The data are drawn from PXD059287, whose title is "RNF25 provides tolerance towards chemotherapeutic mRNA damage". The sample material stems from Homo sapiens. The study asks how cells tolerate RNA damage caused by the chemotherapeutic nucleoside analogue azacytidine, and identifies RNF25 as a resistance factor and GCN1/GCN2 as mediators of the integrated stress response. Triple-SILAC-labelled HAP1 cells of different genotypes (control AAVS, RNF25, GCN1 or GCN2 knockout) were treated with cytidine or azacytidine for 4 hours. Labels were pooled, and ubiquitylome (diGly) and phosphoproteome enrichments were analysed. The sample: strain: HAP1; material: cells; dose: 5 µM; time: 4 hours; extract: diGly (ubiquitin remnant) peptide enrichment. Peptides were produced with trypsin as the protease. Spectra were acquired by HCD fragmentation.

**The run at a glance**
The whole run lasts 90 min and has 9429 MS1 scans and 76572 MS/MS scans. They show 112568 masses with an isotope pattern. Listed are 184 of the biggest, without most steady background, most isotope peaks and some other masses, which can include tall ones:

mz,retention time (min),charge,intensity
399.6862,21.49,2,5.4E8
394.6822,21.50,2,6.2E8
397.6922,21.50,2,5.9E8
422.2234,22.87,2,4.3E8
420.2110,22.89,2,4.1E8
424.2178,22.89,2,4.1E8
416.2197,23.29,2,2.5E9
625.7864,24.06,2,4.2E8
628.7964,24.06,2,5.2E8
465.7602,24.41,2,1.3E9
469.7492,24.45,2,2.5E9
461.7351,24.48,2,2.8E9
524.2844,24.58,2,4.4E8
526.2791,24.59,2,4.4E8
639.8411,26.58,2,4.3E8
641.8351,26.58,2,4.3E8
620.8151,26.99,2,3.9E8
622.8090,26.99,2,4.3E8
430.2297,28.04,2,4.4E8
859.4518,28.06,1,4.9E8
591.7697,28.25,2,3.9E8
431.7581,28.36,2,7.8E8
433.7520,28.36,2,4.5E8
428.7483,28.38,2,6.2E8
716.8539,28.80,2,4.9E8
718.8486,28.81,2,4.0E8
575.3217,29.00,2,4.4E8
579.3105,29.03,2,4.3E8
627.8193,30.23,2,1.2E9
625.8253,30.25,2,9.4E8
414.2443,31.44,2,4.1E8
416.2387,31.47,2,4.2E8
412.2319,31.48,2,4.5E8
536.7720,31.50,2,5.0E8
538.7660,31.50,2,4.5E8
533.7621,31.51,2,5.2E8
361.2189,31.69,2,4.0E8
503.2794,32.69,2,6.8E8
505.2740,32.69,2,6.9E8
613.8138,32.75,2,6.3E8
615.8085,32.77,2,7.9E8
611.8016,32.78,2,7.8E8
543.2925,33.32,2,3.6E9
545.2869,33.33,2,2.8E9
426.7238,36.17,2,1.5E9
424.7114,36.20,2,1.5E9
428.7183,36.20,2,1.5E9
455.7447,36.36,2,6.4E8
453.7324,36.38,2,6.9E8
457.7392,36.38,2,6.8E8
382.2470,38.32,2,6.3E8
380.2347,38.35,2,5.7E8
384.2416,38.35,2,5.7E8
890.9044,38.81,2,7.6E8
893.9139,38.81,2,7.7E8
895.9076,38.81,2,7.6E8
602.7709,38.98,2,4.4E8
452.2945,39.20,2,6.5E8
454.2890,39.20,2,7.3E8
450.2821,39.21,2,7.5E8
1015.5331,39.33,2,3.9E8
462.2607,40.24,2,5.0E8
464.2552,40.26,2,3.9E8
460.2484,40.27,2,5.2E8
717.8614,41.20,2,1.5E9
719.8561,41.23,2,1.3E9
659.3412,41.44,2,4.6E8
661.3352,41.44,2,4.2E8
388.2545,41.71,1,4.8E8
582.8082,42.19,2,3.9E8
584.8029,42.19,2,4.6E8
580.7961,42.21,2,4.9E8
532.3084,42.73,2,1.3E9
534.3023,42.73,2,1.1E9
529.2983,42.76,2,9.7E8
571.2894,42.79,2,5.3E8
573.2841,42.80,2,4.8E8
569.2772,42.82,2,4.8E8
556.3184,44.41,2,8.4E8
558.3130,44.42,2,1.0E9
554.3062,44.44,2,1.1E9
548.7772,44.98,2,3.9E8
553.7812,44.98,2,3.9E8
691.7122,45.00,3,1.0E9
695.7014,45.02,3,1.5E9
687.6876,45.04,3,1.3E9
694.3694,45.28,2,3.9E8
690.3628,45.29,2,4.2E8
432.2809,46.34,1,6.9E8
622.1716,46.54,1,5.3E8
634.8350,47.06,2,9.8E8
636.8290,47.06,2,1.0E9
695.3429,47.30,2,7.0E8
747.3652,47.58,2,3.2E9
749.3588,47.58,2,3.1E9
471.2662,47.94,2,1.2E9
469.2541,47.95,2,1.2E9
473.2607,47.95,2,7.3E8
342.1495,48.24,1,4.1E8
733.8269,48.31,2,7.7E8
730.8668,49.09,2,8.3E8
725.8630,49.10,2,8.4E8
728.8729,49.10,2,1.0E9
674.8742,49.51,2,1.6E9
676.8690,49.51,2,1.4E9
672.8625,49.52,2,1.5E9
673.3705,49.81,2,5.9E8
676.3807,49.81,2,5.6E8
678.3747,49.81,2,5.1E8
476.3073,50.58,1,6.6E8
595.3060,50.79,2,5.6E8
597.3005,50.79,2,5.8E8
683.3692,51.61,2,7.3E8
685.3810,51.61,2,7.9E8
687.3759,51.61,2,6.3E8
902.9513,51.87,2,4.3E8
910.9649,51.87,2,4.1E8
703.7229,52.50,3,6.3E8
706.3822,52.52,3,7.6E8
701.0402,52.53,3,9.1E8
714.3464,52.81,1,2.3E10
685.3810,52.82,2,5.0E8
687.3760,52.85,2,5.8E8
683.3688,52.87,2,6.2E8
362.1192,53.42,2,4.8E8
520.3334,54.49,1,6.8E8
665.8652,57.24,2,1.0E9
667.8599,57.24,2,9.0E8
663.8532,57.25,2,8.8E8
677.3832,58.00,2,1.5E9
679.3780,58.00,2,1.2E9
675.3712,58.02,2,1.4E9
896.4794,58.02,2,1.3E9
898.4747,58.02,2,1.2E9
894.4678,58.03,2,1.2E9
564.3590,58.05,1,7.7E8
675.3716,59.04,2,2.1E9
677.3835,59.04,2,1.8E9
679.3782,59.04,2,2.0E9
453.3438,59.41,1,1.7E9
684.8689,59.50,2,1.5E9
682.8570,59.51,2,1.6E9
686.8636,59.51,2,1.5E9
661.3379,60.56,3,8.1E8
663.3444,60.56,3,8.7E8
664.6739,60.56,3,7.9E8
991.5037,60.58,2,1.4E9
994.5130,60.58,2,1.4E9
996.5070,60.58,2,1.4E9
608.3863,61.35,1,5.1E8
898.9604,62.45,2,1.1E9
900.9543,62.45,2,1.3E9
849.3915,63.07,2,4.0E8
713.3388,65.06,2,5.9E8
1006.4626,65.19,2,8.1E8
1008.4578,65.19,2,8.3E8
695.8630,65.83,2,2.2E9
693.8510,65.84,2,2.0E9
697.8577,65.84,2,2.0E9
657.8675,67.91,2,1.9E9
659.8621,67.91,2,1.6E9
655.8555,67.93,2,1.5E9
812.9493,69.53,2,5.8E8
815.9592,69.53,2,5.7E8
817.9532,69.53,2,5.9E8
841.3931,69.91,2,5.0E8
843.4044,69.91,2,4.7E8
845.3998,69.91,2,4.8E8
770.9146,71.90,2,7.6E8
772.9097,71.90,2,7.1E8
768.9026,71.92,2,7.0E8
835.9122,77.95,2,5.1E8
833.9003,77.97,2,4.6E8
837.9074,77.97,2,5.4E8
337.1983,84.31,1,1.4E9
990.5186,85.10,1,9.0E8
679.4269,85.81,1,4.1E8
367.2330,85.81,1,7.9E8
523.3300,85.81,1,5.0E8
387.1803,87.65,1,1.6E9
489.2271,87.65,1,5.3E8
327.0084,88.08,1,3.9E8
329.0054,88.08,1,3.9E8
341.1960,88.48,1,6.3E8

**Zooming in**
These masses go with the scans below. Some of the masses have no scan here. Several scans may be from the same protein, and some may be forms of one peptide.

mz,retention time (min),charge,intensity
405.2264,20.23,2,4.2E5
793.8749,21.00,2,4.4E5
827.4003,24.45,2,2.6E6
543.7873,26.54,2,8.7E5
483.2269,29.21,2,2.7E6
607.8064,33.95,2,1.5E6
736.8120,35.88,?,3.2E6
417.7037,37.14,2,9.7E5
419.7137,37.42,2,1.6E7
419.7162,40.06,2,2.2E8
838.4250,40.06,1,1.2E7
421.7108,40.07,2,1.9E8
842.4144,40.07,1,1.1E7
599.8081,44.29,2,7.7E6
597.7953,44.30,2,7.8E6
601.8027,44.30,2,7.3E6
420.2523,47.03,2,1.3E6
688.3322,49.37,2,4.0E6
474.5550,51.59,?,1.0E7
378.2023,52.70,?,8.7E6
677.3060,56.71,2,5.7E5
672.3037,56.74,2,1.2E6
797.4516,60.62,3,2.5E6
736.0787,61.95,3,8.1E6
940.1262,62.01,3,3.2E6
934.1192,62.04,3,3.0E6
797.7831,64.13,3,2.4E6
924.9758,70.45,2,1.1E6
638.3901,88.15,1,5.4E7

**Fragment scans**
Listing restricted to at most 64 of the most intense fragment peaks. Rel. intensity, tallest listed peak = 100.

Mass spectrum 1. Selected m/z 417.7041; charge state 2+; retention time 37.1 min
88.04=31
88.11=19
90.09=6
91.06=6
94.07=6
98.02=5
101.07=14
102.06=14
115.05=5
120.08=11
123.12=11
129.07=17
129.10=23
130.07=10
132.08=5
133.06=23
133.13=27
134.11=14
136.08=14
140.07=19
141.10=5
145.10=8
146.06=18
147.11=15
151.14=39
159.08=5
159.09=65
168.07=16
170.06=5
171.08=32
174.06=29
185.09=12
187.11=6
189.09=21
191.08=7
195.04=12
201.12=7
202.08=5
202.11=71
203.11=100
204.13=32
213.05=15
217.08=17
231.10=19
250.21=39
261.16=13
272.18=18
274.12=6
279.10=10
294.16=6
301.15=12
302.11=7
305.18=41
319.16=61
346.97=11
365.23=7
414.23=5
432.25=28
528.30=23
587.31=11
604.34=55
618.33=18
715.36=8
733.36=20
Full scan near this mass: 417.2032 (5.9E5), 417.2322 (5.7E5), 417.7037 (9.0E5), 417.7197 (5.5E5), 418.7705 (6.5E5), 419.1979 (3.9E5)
Marked peaks: y1 = 147.11 | y2 = 204.13 | y3 = 319.16 | y4 = 432.25 | y5 = 618.33 | y6 = 733.36 | b2 = 217.08 | y1-H2O = 129.10 | y2-NH3 = 187.11 | y3-H2O = 301.15 | y4-H2O = 414.23 | a2 = 189.09 | D immonium = 88.04 | W immonium = 159.09
Peptide call: TDWLDGK
Reliability: almost certain, 99%
Protein: Peptidyl-prolyl cis-trans isomerase E (PPIE, Q9UNP9) (or a close relative)

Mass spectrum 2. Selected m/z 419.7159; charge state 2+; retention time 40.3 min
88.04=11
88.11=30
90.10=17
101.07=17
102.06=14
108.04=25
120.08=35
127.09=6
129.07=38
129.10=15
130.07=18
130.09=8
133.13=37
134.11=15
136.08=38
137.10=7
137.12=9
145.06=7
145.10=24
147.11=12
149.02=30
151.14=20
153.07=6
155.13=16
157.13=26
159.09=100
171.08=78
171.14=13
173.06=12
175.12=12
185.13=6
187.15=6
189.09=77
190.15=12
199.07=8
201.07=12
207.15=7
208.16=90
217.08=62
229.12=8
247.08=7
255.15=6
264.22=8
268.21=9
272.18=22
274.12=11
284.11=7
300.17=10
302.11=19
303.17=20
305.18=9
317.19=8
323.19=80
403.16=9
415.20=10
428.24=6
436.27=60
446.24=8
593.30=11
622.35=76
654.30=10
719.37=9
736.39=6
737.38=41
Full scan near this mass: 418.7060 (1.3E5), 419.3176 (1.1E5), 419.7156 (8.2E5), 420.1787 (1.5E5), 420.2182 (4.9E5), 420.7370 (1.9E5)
Against scan 1, the neutral mass is about 4.02 Da heavier. Recurring here: scan 1's b2. Moved by the same mass: scan 1's y1 to 151.14, y2 to 208.16, y3 to 323.19, y4 to 436.27, y5 to 622.35.
Marked peaks: y1 = 151.14 | y2 = 208.16 | y3 = 323.19 | y4 = 436.27 | y5 = 622.35 | y6 = 737.38 | b2 = 217.08 | b3 = 403.16 | y1-H2O = 133.13 | y1-NH3 = 134.11 | y2-H2O = 190.15 | y3-H2O = 305.18 | y5-NH3++ = 303.17 | y6-H2O = 719.37 | b2-H2O = 199.07 | a2 = 189.09 | int DG-CO = 145.06 | int DG = 173.06 | int LD = 229.12 | int WL-CO = 272.18 | int DW-CO = 274.12 | int WL = 300.17 | int DW = 302.11 | int DWL = 415.20 | D immonium = 88.04 | W immonium = 159.09
Peptide call: TDWLDGK(+4)
Reliability: almost certain, 99%
Protein: Peptidyl-prolyl cis-trans isomerase E (PPIE, Q9UNP9) (or a close relative)

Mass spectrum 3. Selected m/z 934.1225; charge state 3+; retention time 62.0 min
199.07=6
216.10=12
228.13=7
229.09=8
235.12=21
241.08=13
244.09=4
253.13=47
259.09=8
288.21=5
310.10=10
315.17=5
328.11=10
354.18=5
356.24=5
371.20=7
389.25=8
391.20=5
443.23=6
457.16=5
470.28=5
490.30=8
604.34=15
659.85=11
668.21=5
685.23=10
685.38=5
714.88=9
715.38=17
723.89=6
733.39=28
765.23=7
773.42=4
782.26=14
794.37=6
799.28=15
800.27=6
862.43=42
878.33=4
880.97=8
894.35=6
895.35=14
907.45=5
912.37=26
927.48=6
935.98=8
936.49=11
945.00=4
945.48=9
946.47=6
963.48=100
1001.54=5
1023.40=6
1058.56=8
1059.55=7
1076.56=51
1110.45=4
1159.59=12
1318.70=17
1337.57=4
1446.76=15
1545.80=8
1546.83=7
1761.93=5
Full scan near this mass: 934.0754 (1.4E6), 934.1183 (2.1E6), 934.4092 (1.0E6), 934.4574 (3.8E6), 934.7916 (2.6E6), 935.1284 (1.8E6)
Marked peaks: y2 = 288.21 | y3 = 389.25 | y4 = 490.30 | y5 = 604.34 | y6 = 733.39 | y7 = 862.43 | y8 = 963.48 | y9 = 1076.56 | y10 = 1318.70 | y10++ = 659.85 | y11 = 1446.76 | y11++ = 723.89 | y12 = 1545.80 | y12++ = 773.42 | y14++ = 880.97 | y15++ = 945.00 | y16++ = 1001.54 | y17++ = 1058.56 | b2 = 199.07 | b3 = 328.11 | b4 = 457.16 | b6 = 685.23 | b7 = 799.28 | b8 = 912.37 | y6-H2O = 715.38 | y9-NH3 = 1059.55 | y11-H2O++ = 714.88 | y15-H2O++ = 935.98 | y15-NH3++ = 936.49 | b3-H2O = 310.10 | b6-NH3 = 668.21 | b7-NH3 = 782.26 | b8-H2O = 894.35 | b8-NH3 = 895.35 | b9-NH3 = 1023.40 | b10-NH3 = 1110.45 | b12-NH3 = 1337.57 | int QS = 216.10 | int NL = 228.13 | int NN = 229.09 | int EE-H2O = 241.08 | int EN = 244.09 | int EE = 259.09 | int SQV = 315.17 | int QK(gg) = 371.20 | int NLQS = 443.23 | int VQK(gg) = 470.28
Peptide call: (pyro)-QSEENNNLQSQVQK(gg)LTEENTTLR
Reliability: almost certain, 99%
Protein: Retrotransposon-derived protein PEG10 (PEG10, Q86TG7)

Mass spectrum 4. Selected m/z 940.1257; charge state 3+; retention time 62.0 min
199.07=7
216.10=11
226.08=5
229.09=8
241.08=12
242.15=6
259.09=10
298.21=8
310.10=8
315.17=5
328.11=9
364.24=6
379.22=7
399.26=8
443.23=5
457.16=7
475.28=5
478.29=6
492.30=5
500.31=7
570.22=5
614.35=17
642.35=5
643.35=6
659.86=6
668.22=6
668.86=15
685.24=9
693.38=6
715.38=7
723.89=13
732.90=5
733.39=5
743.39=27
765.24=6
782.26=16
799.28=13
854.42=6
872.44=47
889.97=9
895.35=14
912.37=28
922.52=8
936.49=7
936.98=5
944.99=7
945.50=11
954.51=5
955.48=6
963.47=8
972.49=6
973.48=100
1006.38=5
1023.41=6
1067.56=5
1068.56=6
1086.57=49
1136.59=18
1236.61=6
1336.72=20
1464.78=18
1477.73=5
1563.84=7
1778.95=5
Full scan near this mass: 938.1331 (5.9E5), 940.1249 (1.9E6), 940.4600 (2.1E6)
Marked peaks: y6 = 733.39 | y8 = 963.47 | y10++ = 659.86 | y11++ = 723.89 | y15++ = 944.99 | b2 = 216.10 | y6-H2O = 715.38 | y14-NH3++ = 872.44 | y15-NH3++ = 936.49 | b2-NH3 = 199.07 | b3-NH3 = 328.11 | b4-NH3 = 457.16 | b5-H2O = 570.22 | b6-NH3 = 685.24 | b7-NH3 = 799.28 | b8-NH3 = 912.37 | int SQV = 315.17 | int NLQS = 443.23 | y15++ 13C = 945.50
Peptide call: QSEENNNLQSQVQK(gg)LTEENTTLR selected as M+1
Reliability: more likely than not, 75%
Also possible: QSEENNN(deam)LQSQVQK(gg)LTEENTTLR (less likely, 5%); anything else (less likely, 20%)
A deamidated peptide is hard to tell from a heavier isotope of the unmodified one.
Protein: Retrotransposon-derived protein PEG10 (PEG10, Q86TG7)

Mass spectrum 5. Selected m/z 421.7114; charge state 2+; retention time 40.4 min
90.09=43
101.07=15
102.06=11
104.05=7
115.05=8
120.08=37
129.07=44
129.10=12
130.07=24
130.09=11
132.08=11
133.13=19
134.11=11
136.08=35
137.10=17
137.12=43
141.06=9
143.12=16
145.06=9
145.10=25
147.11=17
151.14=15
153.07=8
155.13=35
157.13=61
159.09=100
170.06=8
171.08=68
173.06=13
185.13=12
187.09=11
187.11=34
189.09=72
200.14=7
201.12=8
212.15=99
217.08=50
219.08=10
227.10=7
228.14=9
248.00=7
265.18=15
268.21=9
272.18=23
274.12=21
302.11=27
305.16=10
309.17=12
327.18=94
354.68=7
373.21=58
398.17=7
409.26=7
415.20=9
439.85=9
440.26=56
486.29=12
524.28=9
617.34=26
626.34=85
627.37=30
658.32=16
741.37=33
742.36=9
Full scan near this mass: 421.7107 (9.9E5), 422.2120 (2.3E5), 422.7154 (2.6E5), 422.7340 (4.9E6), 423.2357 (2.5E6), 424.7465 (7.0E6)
Against scan 1, the neutral mass is about 8.01 Da heavier. Shared peaks include that scan's b2. Moved by the same mass: that scan's y1 to 155.13, y2 to 212.15, y3 to 327.18, y4 to 440.26, y5 to 626.34.
Marked peaks: y1 = 155.13 | y2 = 212.15 | y3 = 327.18 | y4 = 440.26 | y5 = 626.34 | y6 = 741.37 | b2 = 217.08 | y1-H2O = 137.12 | y3-H2O = 309.17 | y5-NH3++ = 305.16 | a2 = 189.09 | int DWL = 415.20 | W immonium = 159.09
Peptide call: TDWLDGK(+8)
Reliability: almost certain, 99%
Protein: Peptidyl-prolyl cis-trans isomerase E (PPIE, Q9UNP9) (or a close relative)

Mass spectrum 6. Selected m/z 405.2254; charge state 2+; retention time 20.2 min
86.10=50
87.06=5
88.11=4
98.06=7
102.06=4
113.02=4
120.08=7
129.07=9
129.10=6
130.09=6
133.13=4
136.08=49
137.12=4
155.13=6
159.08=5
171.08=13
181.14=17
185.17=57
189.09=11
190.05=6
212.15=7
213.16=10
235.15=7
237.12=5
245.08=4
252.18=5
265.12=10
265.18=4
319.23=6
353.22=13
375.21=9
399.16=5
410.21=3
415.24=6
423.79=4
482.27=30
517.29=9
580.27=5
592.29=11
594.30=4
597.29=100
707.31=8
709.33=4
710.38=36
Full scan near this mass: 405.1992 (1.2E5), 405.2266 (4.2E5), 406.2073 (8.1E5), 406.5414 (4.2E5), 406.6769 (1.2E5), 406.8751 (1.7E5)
Marked peaks: y1 = 181.14 | y2 = 252.18 | y3 = 353.22 | y4 = 482.27 | y5 = 597.29 | y6 = 710.38 | b2 = 213.16 | y2-NH3 = 235.15 | y5-NH3 = 580.27 | a2 = 185.17 | L/I immonium = 86.10 | E immonium = 102.06
Peptide call: VLDETAR(+6)
Reliability: almost certain, 99%
Protein: Lamin-B2 (LMNB2, Q03252)

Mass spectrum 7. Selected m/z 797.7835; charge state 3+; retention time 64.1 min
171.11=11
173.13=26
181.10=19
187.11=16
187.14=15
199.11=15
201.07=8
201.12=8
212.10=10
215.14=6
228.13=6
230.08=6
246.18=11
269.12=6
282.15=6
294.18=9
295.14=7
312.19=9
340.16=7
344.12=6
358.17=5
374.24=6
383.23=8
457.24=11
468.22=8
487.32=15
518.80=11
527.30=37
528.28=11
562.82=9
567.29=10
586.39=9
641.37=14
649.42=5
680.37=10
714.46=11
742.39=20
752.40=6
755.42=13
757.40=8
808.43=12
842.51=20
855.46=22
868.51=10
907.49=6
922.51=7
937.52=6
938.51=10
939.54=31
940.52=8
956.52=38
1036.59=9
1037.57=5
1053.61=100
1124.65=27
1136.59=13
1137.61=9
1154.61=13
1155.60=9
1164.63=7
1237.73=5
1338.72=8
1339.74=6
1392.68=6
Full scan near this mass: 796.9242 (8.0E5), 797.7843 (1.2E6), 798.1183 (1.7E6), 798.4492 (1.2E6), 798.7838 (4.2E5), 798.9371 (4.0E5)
Marked peaks: y2 = 246.18 | y3 = 374.24 | y4 = 487.32 | y5 = 586.39 | y6 = 714.46 | y8 = 842.51 | y10 = 1053.61 | y10++ = 527.30 | y11 = 1124.65 | y11++ = 562.82 | y12 = 1237.73 | b3 = 457.24 | b7 = 855.46 | b10 = 1154.61 | b12 = 1338.72 | y9-NH3 = 939.54 | y10-NH3 = 1036.59 | y10-NH3++ = 518.80 | b8-H2O = 938.51 | b10-H2O = 1136.59 | a2 = 187.11 | int GL = 171.11 | int TP-H2O = 181.10 | int IT-CO = 187.14 | int TP = 199.11 | int PN = 212.10 | int IT = 215.14 | int QV = 228.13 | int PNG = 269.12 | int ITP-H2O = 294.18 | int ITP = 312.19 | int APNG = 340.16 | int K(gg)D = 358.17 | int PTIA = 383.23 | int PNGAQ = 468.22 | int PNGAQV = 567.29
Peptide call: N(deam)VK(gg)DGLITPTIAPNGAQVLQVK
Reliability: highly likely, 90%
Protein: Retrotransposon-derived protein PEG10 (PEG10, Q86TG7)

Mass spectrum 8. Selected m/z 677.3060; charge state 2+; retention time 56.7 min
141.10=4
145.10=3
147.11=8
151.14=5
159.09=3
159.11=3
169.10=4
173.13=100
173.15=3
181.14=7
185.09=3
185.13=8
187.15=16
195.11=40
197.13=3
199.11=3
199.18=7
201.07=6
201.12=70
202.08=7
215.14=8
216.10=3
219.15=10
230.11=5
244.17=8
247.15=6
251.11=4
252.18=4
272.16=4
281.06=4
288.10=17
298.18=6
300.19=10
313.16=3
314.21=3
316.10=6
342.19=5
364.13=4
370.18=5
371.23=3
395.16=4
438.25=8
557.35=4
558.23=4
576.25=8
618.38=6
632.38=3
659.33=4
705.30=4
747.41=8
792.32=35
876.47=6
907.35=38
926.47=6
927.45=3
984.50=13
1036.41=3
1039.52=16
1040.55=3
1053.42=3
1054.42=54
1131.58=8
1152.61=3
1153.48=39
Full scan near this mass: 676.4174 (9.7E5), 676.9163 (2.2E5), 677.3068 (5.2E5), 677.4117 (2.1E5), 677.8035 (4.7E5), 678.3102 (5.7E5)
Marked peaks: y1 = 185.13 | y3 = 576.25 | y4 = 705.30 | y5 = 792.32 | y6 = 907.35 | y7 = 1054.42 | y8 = 1153.48 | b2 = 201.12 | b3 = 300.19 | y3-H2O = 558.23 | y7-H2O = 1036.41 | a2 = 173.13 | int VF-CO = 219.15 | int VF = 247.15
Peptide call: SIVFDSEYC[+125.0477]R[+10.0083]
Reliability: highly likely, 90%
Protein: Retrotransposon-derived protein PEG10 (PEG10, Q86TG7)

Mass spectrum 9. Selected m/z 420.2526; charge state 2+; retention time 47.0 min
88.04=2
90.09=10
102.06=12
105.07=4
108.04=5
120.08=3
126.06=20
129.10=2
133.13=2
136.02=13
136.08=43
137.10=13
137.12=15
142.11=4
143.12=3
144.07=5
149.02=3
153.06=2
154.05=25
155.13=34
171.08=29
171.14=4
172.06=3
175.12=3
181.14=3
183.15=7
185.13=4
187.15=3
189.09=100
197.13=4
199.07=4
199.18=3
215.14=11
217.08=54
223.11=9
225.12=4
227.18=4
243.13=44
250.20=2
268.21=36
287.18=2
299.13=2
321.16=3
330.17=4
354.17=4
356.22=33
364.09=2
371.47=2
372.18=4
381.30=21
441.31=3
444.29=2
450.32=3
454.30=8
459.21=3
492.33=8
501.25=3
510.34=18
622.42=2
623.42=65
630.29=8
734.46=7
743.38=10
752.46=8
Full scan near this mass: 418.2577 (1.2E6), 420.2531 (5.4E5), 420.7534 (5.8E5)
Marked peaks: y1 = 155.13 | y2 = 268.21 | y3 = 381.30 | y4 = 510.34 | y5 = 623.42 | y6 = 752.46 | b2 = 217.08 | b3 = 330.17 | b4 = 459.21 | y1-H2O = 137.12 | y2-H2O = 250.20 | y4-H2O = 492.33 | y6-H2O = 734.46 | b2-H2O = 199.07 | a2 = 189.09 | int LL-CO = 199.18 | int EL-CO = 215.14 | int EL-H2O = 225.12 | int LL = 227.18 | int EL = 243.13 | int ELE-H2O = 354.17 | int LEL = 356.22 | int ELE = 372.18 | E immonium = 102.06
Peptide call: SELELLK(+8)
Reliability: about even, 50%
Also possible: SELEILK(+8) (about even, 50%)
The I/L forms fit the peaks equally well.
Protein: Xaa-Arg dipeptidase (PM20D2, Q8IYS1) (or a close relative)

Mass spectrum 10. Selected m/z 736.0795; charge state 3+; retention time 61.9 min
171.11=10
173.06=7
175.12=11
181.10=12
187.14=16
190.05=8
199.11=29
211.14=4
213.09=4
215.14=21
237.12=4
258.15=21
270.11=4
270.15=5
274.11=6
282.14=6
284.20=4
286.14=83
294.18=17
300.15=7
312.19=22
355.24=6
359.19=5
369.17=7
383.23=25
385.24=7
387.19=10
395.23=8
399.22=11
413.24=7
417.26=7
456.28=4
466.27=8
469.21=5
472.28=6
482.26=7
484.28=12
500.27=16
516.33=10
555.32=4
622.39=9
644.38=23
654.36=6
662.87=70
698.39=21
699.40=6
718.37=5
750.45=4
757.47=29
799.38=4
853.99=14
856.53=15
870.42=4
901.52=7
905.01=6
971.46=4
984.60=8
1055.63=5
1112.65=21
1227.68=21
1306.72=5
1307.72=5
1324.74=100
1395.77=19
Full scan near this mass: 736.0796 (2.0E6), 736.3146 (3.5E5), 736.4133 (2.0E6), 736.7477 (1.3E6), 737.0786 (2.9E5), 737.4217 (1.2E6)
Marked peaks: y1 = 175.12 | y2 = 417.26 | y3 = 516.33 | y4 = 644.38 | y5 = 757.47 | y6 = 856.53 | y7 = 984.60 | y8 = 1055.63 | y9 = 1112.65 | y10 = 1227.68 | y11 = 1324.74 | y11++ = 662.87 | y12 = 1395.77 | y12++ = 698.39 | y15++ = 853.99 | b2 = 173.06 | b3 = 286.14 | b4 = 399.22 | b5 = 500.27 | y11-NH3 = 1307.72 | y11-NH3++ = 654.36 | b5-H2O = 482.26 | a3 = 258.15 | a5 = 472.28 | int GL = 171.11 | int TP-H2O = 181.10 | int IT-CO = 187.14 | int TP = 199.11 | int PN(deam) = 213.09 | int IT = 215.14 | int PN(deam)G = 270.11 | int TPT-H2O = 282.14 | int GLI = 284.20 | int ITP-H2O = 294.18 | int TPT = 300.15 | int ITP = 312.19 | int PTIA = 383.23 | int GLIT = 385.24 | int PN(deam)GAQ = 469.21
Peptide call: DGLITPTIAPN(deam)GAQVLQVK(gg)R
Reliability: highly likely, 90%
Protein: Retrotransposon-derived protein PEG10 (PEG10, Q86TG7)

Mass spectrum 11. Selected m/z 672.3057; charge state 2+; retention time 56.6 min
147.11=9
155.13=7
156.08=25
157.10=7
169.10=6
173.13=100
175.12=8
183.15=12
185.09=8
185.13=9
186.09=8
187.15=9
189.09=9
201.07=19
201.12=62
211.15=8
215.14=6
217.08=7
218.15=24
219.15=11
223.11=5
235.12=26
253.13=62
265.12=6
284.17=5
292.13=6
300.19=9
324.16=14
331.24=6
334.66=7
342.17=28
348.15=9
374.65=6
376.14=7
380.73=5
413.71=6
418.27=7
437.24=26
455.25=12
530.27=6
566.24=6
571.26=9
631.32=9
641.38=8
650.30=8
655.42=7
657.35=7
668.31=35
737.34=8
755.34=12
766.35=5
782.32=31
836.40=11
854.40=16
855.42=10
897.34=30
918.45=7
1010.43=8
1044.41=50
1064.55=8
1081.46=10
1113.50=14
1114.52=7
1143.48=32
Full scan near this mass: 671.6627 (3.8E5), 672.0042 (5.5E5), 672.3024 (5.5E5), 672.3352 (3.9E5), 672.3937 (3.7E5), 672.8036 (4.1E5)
Against scan 8, the neutral mass is about 10.00 Da lighter. Shared peaks include that scan's b2 and b3. Shifted by that mass: that scan's y3 to 566.24, y6 to 897.34, y7 to 1044.41, y8 to 1143.48.
Marked peaks: y1 = 175.12 | y3 = 566.24 | y6 = 897.34 | y7 = 1044.41 | y8 = 1143.48 | b2 = 201.12 | b3 = 300.19 | a2 = 173.13
Peptide call: SIVFDSEYC[+125.0477]R
Reliability: highly likely, 90%
Protein: Retrotransposon-derived protein PEG10 (PEG10, Q86TG7)

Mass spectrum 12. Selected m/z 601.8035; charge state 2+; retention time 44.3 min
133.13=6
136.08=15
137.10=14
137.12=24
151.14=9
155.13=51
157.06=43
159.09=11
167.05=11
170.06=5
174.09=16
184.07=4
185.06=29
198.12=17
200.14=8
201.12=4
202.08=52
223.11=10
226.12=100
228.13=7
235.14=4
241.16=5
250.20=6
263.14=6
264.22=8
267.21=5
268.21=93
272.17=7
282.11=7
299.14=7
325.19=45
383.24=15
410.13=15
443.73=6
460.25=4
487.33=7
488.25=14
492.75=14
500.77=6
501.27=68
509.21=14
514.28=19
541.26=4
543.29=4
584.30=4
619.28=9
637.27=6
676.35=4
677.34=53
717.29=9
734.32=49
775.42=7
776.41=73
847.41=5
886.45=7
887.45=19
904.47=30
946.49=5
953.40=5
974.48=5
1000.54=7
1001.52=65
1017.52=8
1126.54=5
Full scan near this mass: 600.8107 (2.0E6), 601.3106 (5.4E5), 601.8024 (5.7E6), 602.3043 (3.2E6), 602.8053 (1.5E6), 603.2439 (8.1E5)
Marked peaks: y1 = 155.13 | y2 = 268.21 | y3 = 383.24 | y4 = 514.28 | y5 = 677.34 | y6 = 776.41 | y7 = 904.47 | y8 = 1001.52 | y8++ = 501.27 | b2 = 202.08 | b3 = 299.14 | y1-H2O = 137.12 | y2-H2O = 250.20 | y7-H2O = 886.45 | y7-NH3 = 887.45 | y7-H2O++ = 443.73 | y8-NH3++ = 492.75 | b2-H2O = 184.07 | b2-NH3 = 185.06 | b3-NH3 = 282.11 | a2 = 174.09 | int PQ-CO = 198.12 | int QV-CO = 200.14 | int PQ = 226.12 | int QV = 228.13 | int VY-CO = 235.14 | int VY = 263.14 | int PQV = 325.19 | int PQVY = 488.25 | int VYMD = 509.21 | int PQVYMD = 734.32 | Y immonium = 136.08
Peptide call: SNPQVYMDIK(+8)
Reliability: almost certain, 99%
Protein: Peptidyl-prolyl cis-trans isomerase E (PPIE, Q9UNP9)

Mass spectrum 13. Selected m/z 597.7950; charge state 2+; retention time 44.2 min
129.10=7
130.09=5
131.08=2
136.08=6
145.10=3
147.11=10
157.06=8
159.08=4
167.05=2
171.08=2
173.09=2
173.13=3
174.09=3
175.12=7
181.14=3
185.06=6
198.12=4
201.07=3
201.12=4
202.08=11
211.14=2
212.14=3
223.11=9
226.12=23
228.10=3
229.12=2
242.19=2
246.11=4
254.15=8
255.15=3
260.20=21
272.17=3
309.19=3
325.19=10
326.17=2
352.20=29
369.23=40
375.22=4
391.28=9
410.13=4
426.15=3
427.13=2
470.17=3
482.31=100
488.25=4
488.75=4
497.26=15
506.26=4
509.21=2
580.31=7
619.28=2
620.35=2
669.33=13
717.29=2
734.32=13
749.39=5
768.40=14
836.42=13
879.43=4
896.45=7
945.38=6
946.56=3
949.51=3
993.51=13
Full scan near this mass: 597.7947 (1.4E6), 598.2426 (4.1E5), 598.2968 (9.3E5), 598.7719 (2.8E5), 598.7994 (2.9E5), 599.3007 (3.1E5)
Against scan 12, this peptide measures about 8.02 Da lighter. The peaks in common include that scan's b2. Shifted by that mass: scan 12's y1 to 147.11, y2 to 260.20, y3 to 375.22, y4 to 506.26, y5 to 669.33.
Marked peaks: y1 = 147.11 | y2 = 260.20 | y3 = 375.22 | y4 = 506.26 | y5 = 669.33 | y6 = 768.40 | y7 = 896.45 | y8 = 993.51 | y8++ = 497.26 | b2 = 202.08 | y1-H2O = 129.10 | y1-NH3 = 130.09 | y2-H2O = 242.19 | y4-H2O = 488.25 | y7-NH3 = 879.43 | y8-NH3++ = 488.75 | b2-NH3 = 185.06 | a2 = 174.09 | int PQV = 325.19 | int VYMD = 509.21 | int PQVYMD = 734.32 | Y immonium = 136.08
Peptide call: SNPQVYMDIK
Reliability: almost certain, 99%
Protein: Peptidyl-prolyl cis-trans isomerase E (PPIE, Q9UNP9)

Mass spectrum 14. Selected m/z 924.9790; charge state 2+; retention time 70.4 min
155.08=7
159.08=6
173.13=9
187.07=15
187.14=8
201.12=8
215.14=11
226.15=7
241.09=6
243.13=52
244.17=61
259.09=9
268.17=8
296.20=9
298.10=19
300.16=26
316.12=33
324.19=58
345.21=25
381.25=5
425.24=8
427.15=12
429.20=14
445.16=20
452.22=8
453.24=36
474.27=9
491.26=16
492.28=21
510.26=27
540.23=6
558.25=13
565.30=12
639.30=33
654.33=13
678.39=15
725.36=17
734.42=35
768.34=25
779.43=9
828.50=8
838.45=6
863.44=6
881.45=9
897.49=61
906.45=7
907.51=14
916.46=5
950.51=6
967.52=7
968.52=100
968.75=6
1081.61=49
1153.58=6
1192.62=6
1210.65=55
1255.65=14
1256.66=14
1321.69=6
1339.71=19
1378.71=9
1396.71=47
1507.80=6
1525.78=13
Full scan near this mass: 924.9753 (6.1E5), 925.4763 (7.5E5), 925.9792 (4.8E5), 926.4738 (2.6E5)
Marked peaks: y2 = 244.17 | y3 = 345.21 | y4 = 492.28 | y5 = 734.42 | y6 = 897.49 | y7 = 968.52 | y8 = 1081.61 | y9 = 1210.65 | y10 = 1339.71 | y11 = 1396.71 | y12 = 1525.78 | b3 = 324.19 | b4 = 453.24 | b5 = 510.26 | b6 = 639.30 | b7 = 768.34 | y2-H2O = 226.15 | y4-H2O = 474.27 | y7-H2O = 950.51 | y9-H2O = 1192.62 | y10-H2O = 1321.69 | y11-H2O = 1378.71 | a3 = 296.20 | a4 = 425.24 | precursor-NH3++ = 916.46 | int EG-CO = 159.08 | int EG = 187.07 | int LE-CO = 215.14 | int LE = 243.13 | int EE = 259.09 | int EGE-H2O = 298.10 | int LEG = 300.16 | int EGE = 316.12 | int LEGE = 429.20 | int EGEE = 445.16 | int K(gg)FT = 491.26
Peptide call: (pyro)-QVLEGEEIAYK(gg)FTPK
Reliability: almost certain, 99%
Protein: Lamin-B2 (LMNB2, Q03252)

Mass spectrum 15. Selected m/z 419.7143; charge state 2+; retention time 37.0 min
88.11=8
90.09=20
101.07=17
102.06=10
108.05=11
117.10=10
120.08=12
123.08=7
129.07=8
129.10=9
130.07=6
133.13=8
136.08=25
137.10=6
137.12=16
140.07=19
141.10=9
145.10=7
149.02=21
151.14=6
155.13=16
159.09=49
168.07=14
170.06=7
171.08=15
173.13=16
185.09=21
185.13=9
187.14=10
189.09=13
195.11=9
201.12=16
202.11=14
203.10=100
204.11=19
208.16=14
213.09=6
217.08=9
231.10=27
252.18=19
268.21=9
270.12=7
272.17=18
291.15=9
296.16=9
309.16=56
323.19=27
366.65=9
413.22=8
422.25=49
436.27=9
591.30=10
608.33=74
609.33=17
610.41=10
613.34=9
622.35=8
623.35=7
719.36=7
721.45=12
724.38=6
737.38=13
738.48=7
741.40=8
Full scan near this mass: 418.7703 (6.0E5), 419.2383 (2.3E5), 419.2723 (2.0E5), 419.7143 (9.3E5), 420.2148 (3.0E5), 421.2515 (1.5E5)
The same precursor as scan 2, but 3 min earlier. Shared peaks include scan 2's b2, y1, y2, y3, y4, y5 and y6.
Marked peaks: y1 = 151.14 | y2 = 208.16 | y3 = 323.19 | y4 = 436.27 | y5 = 622.35 | y6 = 737.38 | b2 = 217.08 | y1-H2O = 133.13 | y6-H2O = 719.36 | a2 = 189.09 | W immonium = 159.09
Peptide call: TDWLDGK(+4)
Reliability: highly likely, 90%
Protein: Peptidyl-prolyl cis-trans isomerase E (PPIE, Q9UNP9) (or a close relative)

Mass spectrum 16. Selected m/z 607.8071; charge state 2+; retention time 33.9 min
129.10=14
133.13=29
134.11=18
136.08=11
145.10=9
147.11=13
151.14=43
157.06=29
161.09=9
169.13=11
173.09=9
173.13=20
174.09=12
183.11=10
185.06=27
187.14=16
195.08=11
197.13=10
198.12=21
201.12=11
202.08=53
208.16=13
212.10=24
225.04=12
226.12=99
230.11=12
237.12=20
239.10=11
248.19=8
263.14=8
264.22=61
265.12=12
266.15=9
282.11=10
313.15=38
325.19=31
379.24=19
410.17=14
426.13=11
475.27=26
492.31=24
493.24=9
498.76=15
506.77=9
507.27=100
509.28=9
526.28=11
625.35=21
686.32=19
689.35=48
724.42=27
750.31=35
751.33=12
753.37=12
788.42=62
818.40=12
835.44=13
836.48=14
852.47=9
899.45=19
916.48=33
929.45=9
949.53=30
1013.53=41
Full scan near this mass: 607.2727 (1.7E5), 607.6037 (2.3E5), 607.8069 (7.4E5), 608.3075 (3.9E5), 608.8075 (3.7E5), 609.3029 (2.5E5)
Against scan 13, the neutral mass is about 20.02 Da heavier. Recurring here: that scan's b2. Shifted by that mass: that scan's y4 to 526.28, y5 to 689.35, y6 to 788.42, y7 to 916.48, y8 to 1013.53.
Marked peaks: y1 = 151.14 | y2 = 264.22 | y4 = 526.28 | y5 = 689.35 | y6 = 788.42 | y7 = 916.48 | y8 = 1013.53 | y8++ = 507.27 | b2 = 202.08 | y1-H2O = 133.13 | y1-NH3 = 134.11 | y6-CH4SO = 724.42 | y7-CH4SO = 852.47 | y7-NH3 = 899.45 | y8-CH4SO = 949.53 | y8-CH4SO++ = 475.27 | y8-NH3++ = 498.76 | b2-NH3 = 185.06 | b3-NH3 = 282.11 | b4-NH3 = 410.17 | a2 = 174.09 | int PQ-CO = 198.12 | int NP = 212.10 | int PQ = 226.12 | int VY = 263.14 | int PQV = 325.19 | int YM(ox)D = 426.13 | int PQVYM(ox)D = 750.31 | Y immonium = 136.08
Peptide call: SNPQVYM(ox)DIK(+4)
Reliability: almost certain, 99%
Protein: Peptidyl-prolyl cis-trans isomerase E (PPIE, Q9UNP9)

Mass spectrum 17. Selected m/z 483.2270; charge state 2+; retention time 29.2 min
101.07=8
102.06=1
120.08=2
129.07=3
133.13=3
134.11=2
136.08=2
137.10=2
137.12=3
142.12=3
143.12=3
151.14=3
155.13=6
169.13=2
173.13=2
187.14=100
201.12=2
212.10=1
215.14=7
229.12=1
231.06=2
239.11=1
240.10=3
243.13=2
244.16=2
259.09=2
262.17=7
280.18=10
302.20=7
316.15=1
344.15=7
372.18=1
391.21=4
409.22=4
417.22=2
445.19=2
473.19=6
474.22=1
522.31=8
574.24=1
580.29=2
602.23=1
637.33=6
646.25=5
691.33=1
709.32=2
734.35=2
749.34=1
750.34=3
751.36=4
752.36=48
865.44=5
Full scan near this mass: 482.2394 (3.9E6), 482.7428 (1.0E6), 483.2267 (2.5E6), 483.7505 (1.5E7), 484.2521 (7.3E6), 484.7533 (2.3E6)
Marked peaks: y1 = 155.13 | y2 = 302.20 | y3 = 417.22 | y4 = 580.29 | y5 = 709.32 | y1-H2O = 137.12 | y5-H2O = 691.33 | b2-H2O = 239.11 | b2-NH3 = 240.10 | b5-H2O = 646.25 | a1 = 101.07 | precursor-H2O++ = 474.22 | E immonium = 102.06 | F immonium = 120.08 | Y immonium = 136.08
Peptide call: QQEYDFK(+8)
Reliability: highly likely, 90%
Protein: Lamin-B2 (LMNB2, Q03252)

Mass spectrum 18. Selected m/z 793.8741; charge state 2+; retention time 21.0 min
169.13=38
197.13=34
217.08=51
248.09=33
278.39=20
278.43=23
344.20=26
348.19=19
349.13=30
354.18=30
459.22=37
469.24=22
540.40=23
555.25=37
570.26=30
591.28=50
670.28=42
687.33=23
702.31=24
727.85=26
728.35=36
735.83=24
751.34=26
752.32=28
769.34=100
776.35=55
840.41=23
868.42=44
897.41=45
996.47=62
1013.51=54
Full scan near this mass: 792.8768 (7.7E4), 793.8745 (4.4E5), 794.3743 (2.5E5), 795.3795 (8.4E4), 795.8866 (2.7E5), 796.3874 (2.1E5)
Marked peaks: y2 = 248.09 | y3 = 349.13 | y4 = 591.28 | b2 = 197.13 | b5 = 469.24 | b8 = 769.34 | b9 = 868.42 | b10 = 996.47 | b13++ = 727.85 | y5-NH3 = 702.31 | y13-NH3++ = 735.83 | b8-H2O = 751.34 | b8-NH3 = 752.32 | a2 = 169.13 | int TD = 217.08 | int K(gg)T = 344.20 | int K(gg)TD = 459.22 | int PSGQNA = 555.25 | b13++ 13C = 728.35
Peptide call: VPSGQNADVQK(gg)TDN
Reliability: almost certain, 98%
Protein: N-alpha-acetyltransferase 50 (NAA50, Q9GZZ1)

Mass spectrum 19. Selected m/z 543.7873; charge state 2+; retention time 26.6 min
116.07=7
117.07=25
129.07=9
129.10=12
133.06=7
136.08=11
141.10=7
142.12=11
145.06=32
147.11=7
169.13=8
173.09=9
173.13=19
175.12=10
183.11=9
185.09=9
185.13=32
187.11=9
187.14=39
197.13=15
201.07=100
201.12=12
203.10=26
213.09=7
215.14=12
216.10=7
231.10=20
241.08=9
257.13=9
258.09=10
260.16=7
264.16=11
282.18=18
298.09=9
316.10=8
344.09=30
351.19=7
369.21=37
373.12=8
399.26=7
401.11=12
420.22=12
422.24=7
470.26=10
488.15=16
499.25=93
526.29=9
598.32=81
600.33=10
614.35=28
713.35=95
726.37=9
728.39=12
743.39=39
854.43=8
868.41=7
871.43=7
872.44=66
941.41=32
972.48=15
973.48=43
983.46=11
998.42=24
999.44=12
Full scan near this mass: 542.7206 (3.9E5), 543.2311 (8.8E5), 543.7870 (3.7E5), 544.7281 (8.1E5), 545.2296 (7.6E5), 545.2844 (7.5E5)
Marked peaks: y1 = 185.13 | y3 = 399.26 | y5 = 614.35 | y6 = 743.39 | y7 = 872.44 | y8 = 973.48 | b2 = 215.14 | y6-NH3 = 726.37 | y7-H2O = 854.43 | b2-H2O = 197.13 | a2 = 187.14
Peptide call: LTEENTTLR(+10)
Reliability: almost certain, 99%
Protein: Retrotransposon-derived protein PEG10 (PEG10, Q86TG7)

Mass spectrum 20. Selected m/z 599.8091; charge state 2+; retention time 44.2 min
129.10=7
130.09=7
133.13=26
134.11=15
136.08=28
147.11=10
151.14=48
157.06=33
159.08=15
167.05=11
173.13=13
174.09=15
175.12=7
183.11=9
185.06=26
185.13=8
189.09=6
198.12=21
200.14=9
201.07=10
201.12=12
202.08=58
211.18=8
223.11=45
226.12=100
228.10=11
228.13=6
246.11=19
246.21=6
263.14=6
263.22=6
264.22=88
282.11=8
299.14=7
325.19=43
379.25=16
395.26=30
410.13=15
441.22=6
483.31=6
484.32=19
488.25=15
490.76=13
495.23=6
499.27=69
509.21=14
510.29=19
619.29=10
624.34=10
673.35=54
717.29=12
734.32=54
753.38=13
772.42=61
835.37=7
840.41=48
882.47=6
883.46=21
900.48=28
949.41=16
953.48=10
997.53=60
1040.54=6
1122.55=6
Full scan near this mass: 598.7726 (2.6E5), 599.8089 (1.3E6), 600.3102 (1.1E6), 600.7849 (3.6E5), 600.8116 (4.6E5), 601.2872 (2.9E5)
Compared with scan 13, this peptide measures about 4.03 Da heavier. Shared peaks include that scan's b2. Moved by the same mass: scan 13's y1 to 151.14, y2 to 264.22, y3 to 379.25, y4 to 510.29, y5 to 673.35.
Marked peaks: y1 = 151.14 | y2 = 264.22 | y3 = 379.25 | y4 = 510.29 | y5 = 673.35 | y6 = 772.42 | y7 = 900.48 | y8 = 997.53 | y8++ = 499.27 | b2 = 202.08 | b3 = 299.14 | y1-H2O = 133.13 | y1-NH3 = 134.11 | y2-H2O = 246.21 | y7-H2O = 882.47 | y7-NH3 = 883.46 | y8-NH3++ = 490.76 | b2-NH3 = 185.06 | b3-NH3 = 282.11 | a2 = 174.09 | int PQ-CO = 198.12 | int QV-CO = 200.14 | int PQ = 226.12 | int QV = 228.13 | int VY = 263.14 | int PQV = 325.19 | int PQVY = 488.25 | int VYMD = 509.21 | int PQVYM = 619.29 | int PQVYMD = 734.32 | Y immonium = 136.08
Peptide call: SNPQVYMDIK(+4)
Reliability: almost certain, 99%
Protein: Peptidyl-prolyl cis-trans isomerase E (PPIE, Q9UNP9)

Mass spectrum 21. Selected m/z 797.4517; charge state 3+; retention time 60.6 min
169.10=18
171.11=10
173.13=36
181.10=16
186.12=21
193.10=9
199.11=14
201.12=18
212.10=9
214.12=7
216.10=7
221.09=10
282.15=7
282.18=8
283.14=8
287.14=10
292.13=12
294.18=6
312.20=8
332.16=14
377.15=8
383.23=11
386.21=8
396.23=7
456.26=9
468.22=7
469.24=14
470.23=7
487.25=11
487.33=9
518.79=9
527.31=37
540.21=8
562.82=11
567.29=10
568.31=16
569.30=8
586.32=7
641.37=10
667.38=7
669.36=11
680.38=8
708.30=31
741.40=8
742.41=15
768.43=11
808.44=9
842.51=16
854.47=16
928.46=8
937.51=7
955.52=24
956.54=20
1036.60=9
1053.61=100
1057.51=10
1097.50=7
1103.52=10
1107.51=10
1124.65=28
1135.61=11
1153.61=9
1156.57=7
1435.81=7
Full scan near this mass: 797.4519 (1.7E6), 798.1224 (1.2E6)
Against scan 7, the neutral mass is about 1.00 Da lighter. Shared peaks include scan 7's y4, y8, y10, y10++, y11 and y11++. Moved by the same mass: scan 7's b3 to 456.26, b7 to 854.47, b10 to 1153.61.
Marked peaks: y4 = 487.33 | y8 = 842.51 | y9 = 956.54 | y10 = 1053.61 | y10++ = 527.31 | y11 = 1124.65 | y11++ = 562.82 | y14 = 1435.81 | b2 = 214.12 | b3 = 456.26 | b6 = 741.40 | b7 = 854.47 | b8 = 955.52 | b10 = 1153.61 | y10-NH3++ = 518.79 | b8-H2O = 937.51 | b10-H2O = 1135.61 | b10-H2O++ = 568.31 | a2 = 186.12 | int AP = 169.10 | int GL = 171.11 | int TP-H2O = 181.10 | int TP = 199.11 | int PN = 212.10 | int IAP = 282.18 | int PTIA = 383.23 | int PNGAQ = 468.22 | int PNGAQV = 567.29
Peptide call: NVK(gg)DGLITPTIAPNGAQVLQVK
Reliability: almost certain, 99%
Protein: Retrotransposon-derived protein PEG10 (PEG10, Q86TG7)

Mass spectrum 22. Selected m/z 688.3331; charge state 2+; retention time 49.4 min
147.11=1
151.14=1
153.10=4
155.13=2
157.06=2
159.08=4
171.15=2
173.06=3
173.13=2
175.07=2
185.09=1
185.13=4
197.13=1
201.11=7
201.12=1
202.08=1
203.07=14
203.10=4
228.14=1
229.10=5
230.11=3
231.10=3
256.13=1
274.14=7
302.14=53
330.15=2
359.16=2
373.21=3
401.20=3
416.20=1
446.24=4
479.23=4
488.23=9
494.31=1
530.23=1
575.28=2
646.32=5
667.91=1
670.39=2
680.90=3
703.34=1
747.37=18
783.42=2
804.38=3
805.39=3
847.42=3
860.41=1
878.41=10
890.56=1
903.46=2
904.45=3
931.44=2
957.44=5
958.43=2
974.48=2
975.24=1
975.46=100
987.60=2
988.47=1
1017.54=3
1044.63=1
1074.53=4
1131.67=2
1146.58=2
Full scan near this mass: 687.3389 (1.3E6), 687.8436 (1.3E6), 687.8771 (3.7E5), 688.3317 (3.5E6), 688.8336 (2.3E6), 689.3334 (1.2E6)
Marked peaks: y1 = 185.13 | y3 = 446.24 | y4 = 575.28 | y5 = 646.32 | y6 = 747.37 | y7 = 878.41 | y8 = 975.46 | y8++ = 488.23 | y9 = 1074.53 | b2 = 203.07 | b3 = 302.14 | b4 = 401.20 | y8-H2O = 957.44 | y8-NH3 = 958.43 | y8-H2O++ = 479.23 | a2 = 175.07 | a3 = 274.14 | a4 = 373.21 | int VP = 197.13 | int PM-CO = 201.11 | int PM = 229.10 | int PMT = 330.15 | int PMTAE = 530.23
Peptide call: SDVVPMTAENFR(+10)
Reliability: almost certain, 99%
Protein: Peptidyl-prolyl cis-trans isomerase E (PPIE, Q9UNP9)

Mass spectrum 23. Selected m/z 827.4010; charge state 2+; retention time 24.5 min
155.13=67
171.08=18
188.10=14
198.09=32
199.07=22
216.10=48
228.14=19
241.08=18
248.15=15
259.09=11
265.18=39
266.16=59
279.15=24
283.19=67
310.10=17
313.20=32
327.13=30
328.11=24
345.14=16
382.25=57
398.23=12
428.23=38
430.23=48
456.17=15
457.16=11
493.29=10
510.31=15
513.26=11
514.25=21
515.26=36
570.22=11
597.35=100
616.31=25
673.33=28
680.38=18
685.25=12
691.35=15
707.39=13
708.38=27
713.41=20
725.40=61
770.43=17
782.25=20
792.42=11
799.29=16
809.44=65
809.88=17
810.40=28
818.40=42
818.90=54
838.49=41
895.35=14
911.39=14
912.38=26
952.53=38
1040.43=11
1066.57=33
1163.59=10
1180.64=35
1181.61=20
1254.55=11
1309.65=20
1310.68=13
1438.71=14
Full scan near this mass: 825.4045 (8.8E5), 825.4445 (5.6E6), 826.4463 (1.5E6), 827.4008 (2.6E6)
Marked peaks: y1 = 155.13 | y2 = 283.19 | y3 = 382.25 | y4 = 510.31 | y5 = 597.35 | y6 = 725.40 | y7 = 838.49 | y8 = 952.53 | y9 = 1066.57 | y11 = 1309.65 | y12 = 1438.71 | b2 = 216.10 | b3 = 345.14 | y2-H2O = 265.18 | y2-NH3 = 266.16 | y4-NH3 = 493.29 | y6-H2O = 707.39 | y6-NH3 = 708.38 | y10-NH3 = 1163.59 | b2-H2O = 198.09 | b2-NH3 = 199.07 | b3-H2O = 327.13 | b3-NH3 = 328.11 | b4-H2O = 456.17 | b4-NH3 = 457.16 | b5-H2O = 570.22 | b6-NH3 = 685.25 | b7-NH3 = 799.29 | b8-H2O = 911.39 | b8-NH3 = 912.38 | b9-NH3 = 1040.43 | b11-H2O = 1254.55 | a2 = 188.10 | precursor-H2O++ = 818.40 | int NL = 228.14 | int EE-H2O = 241.08 | int EE = 259.09 | precursor-H2O++ 13C = 818.90
Peptide call: QSEENNNLQSQVQK(+8)
Reliability: almost certain, 99%
Protein: Retrotransposon-derived protein PEG10 (PEG10, Q86TG7)

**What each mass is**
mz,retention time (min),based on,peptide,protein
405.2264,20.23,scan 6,VLDETAR(+6),LMNB2
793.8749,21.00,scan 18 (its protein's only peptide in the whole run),VPSGQNADVQK(gg)TDN,NAA50 (rests on one peptide)
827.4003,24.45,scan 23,QSEENNNLQSQVQK(+8),PEG10
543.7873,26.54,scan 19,LTEENTTLR(+10),PEG10
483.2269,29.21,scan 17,QQEYDFK(+8),LMNB2
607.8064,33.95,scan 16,SNPQVYM(ox)DIK(+4),PPIE
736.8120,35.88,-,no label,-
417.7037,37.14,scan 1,TDWLDGK,PPIE (or a close relative)
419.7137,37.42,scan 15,TDWLDGK(+4),PPIE (or a close relative)
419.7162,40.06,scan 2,TDWLDGK(+4),PPIE (or a close relative)
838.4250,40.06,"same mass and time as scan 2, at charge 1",TDWLDGK(+4),PPIE (or a close relative)
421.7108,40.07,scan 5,TDWLDGK(+8),PPIE (or a close relative)
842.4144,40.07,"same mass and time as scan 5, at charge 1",TDWLDGK(+8),PPIE (or a close relative)
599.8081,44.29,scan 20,SNPQVYMDIK(+4),PPIE
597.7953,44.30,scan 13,SNPQVYMDIK,PPIE
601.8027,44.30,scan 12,SNPQVYMDIK(+8),PPIE
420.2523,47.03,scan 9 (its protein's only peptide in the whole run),SELELLK(+8) (I or L uncertain),PM20D2 (or a close relative) (rests on one peptide)
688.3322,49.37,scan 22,SDVVPMTAENFR(+10),PPIE
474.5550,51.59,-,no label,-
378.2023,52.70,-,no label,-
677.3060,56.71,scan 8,SIVFDSEYC[+125.0477]R[+10.0083],PEG10
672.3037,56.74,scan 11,SIVFDSEYC[+125.0477]R,PEG10
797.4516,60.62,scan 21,NVK(gg)DGLITPTIAPNGAQVLQVK,PEG10
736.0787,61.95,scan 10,DGLITPTIAPN(deam)GAQVLQVK(gg)R,PEG10
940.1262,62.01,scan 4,QSEENNNLQSQVQK(gg)LTEENTTLR selected as M+1 (uncertain),PEG10
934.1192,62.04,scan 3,(pyro)-QSEENNNLQSQVQK(gg)LTEENTTLR,PEG10
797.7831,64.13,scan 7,N(deam)VK(gg)DGLITPTIAPNGAQVLQVK,PEG10
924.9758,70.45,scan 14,(pyro)-QVLEGEEIAYK(gg)FTPK,LMNB2
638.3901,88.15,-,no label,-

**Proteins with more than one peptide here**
- Scans 1, 2, 5, 12, 13, 15, 16, 20 and 22: 3 peptides of Peptidyl-prolyl cis-trans isomerase E (PPIE, Q9UNP9). These scans cover residues 138-147, 162-173 and 255-261 of its 301 residues. 1 of the peptides could also come from a close relative.
- Scans 3, 4, 7, 8, 10, 11, 19, 21 and 23: 6 peptides of Retrotransposon-derived protein PEG10 (PEG10, Q86TG7). These scans cover residues 23-45, 462-471 and 565-587 of its 708 residues.
- Scans 6, 14 and 17: 3 peptides of Lamin-B2 (LMNB2, Q03252). These scans cover residues 106-112, 249-255 and 506-520 of its 620 residues.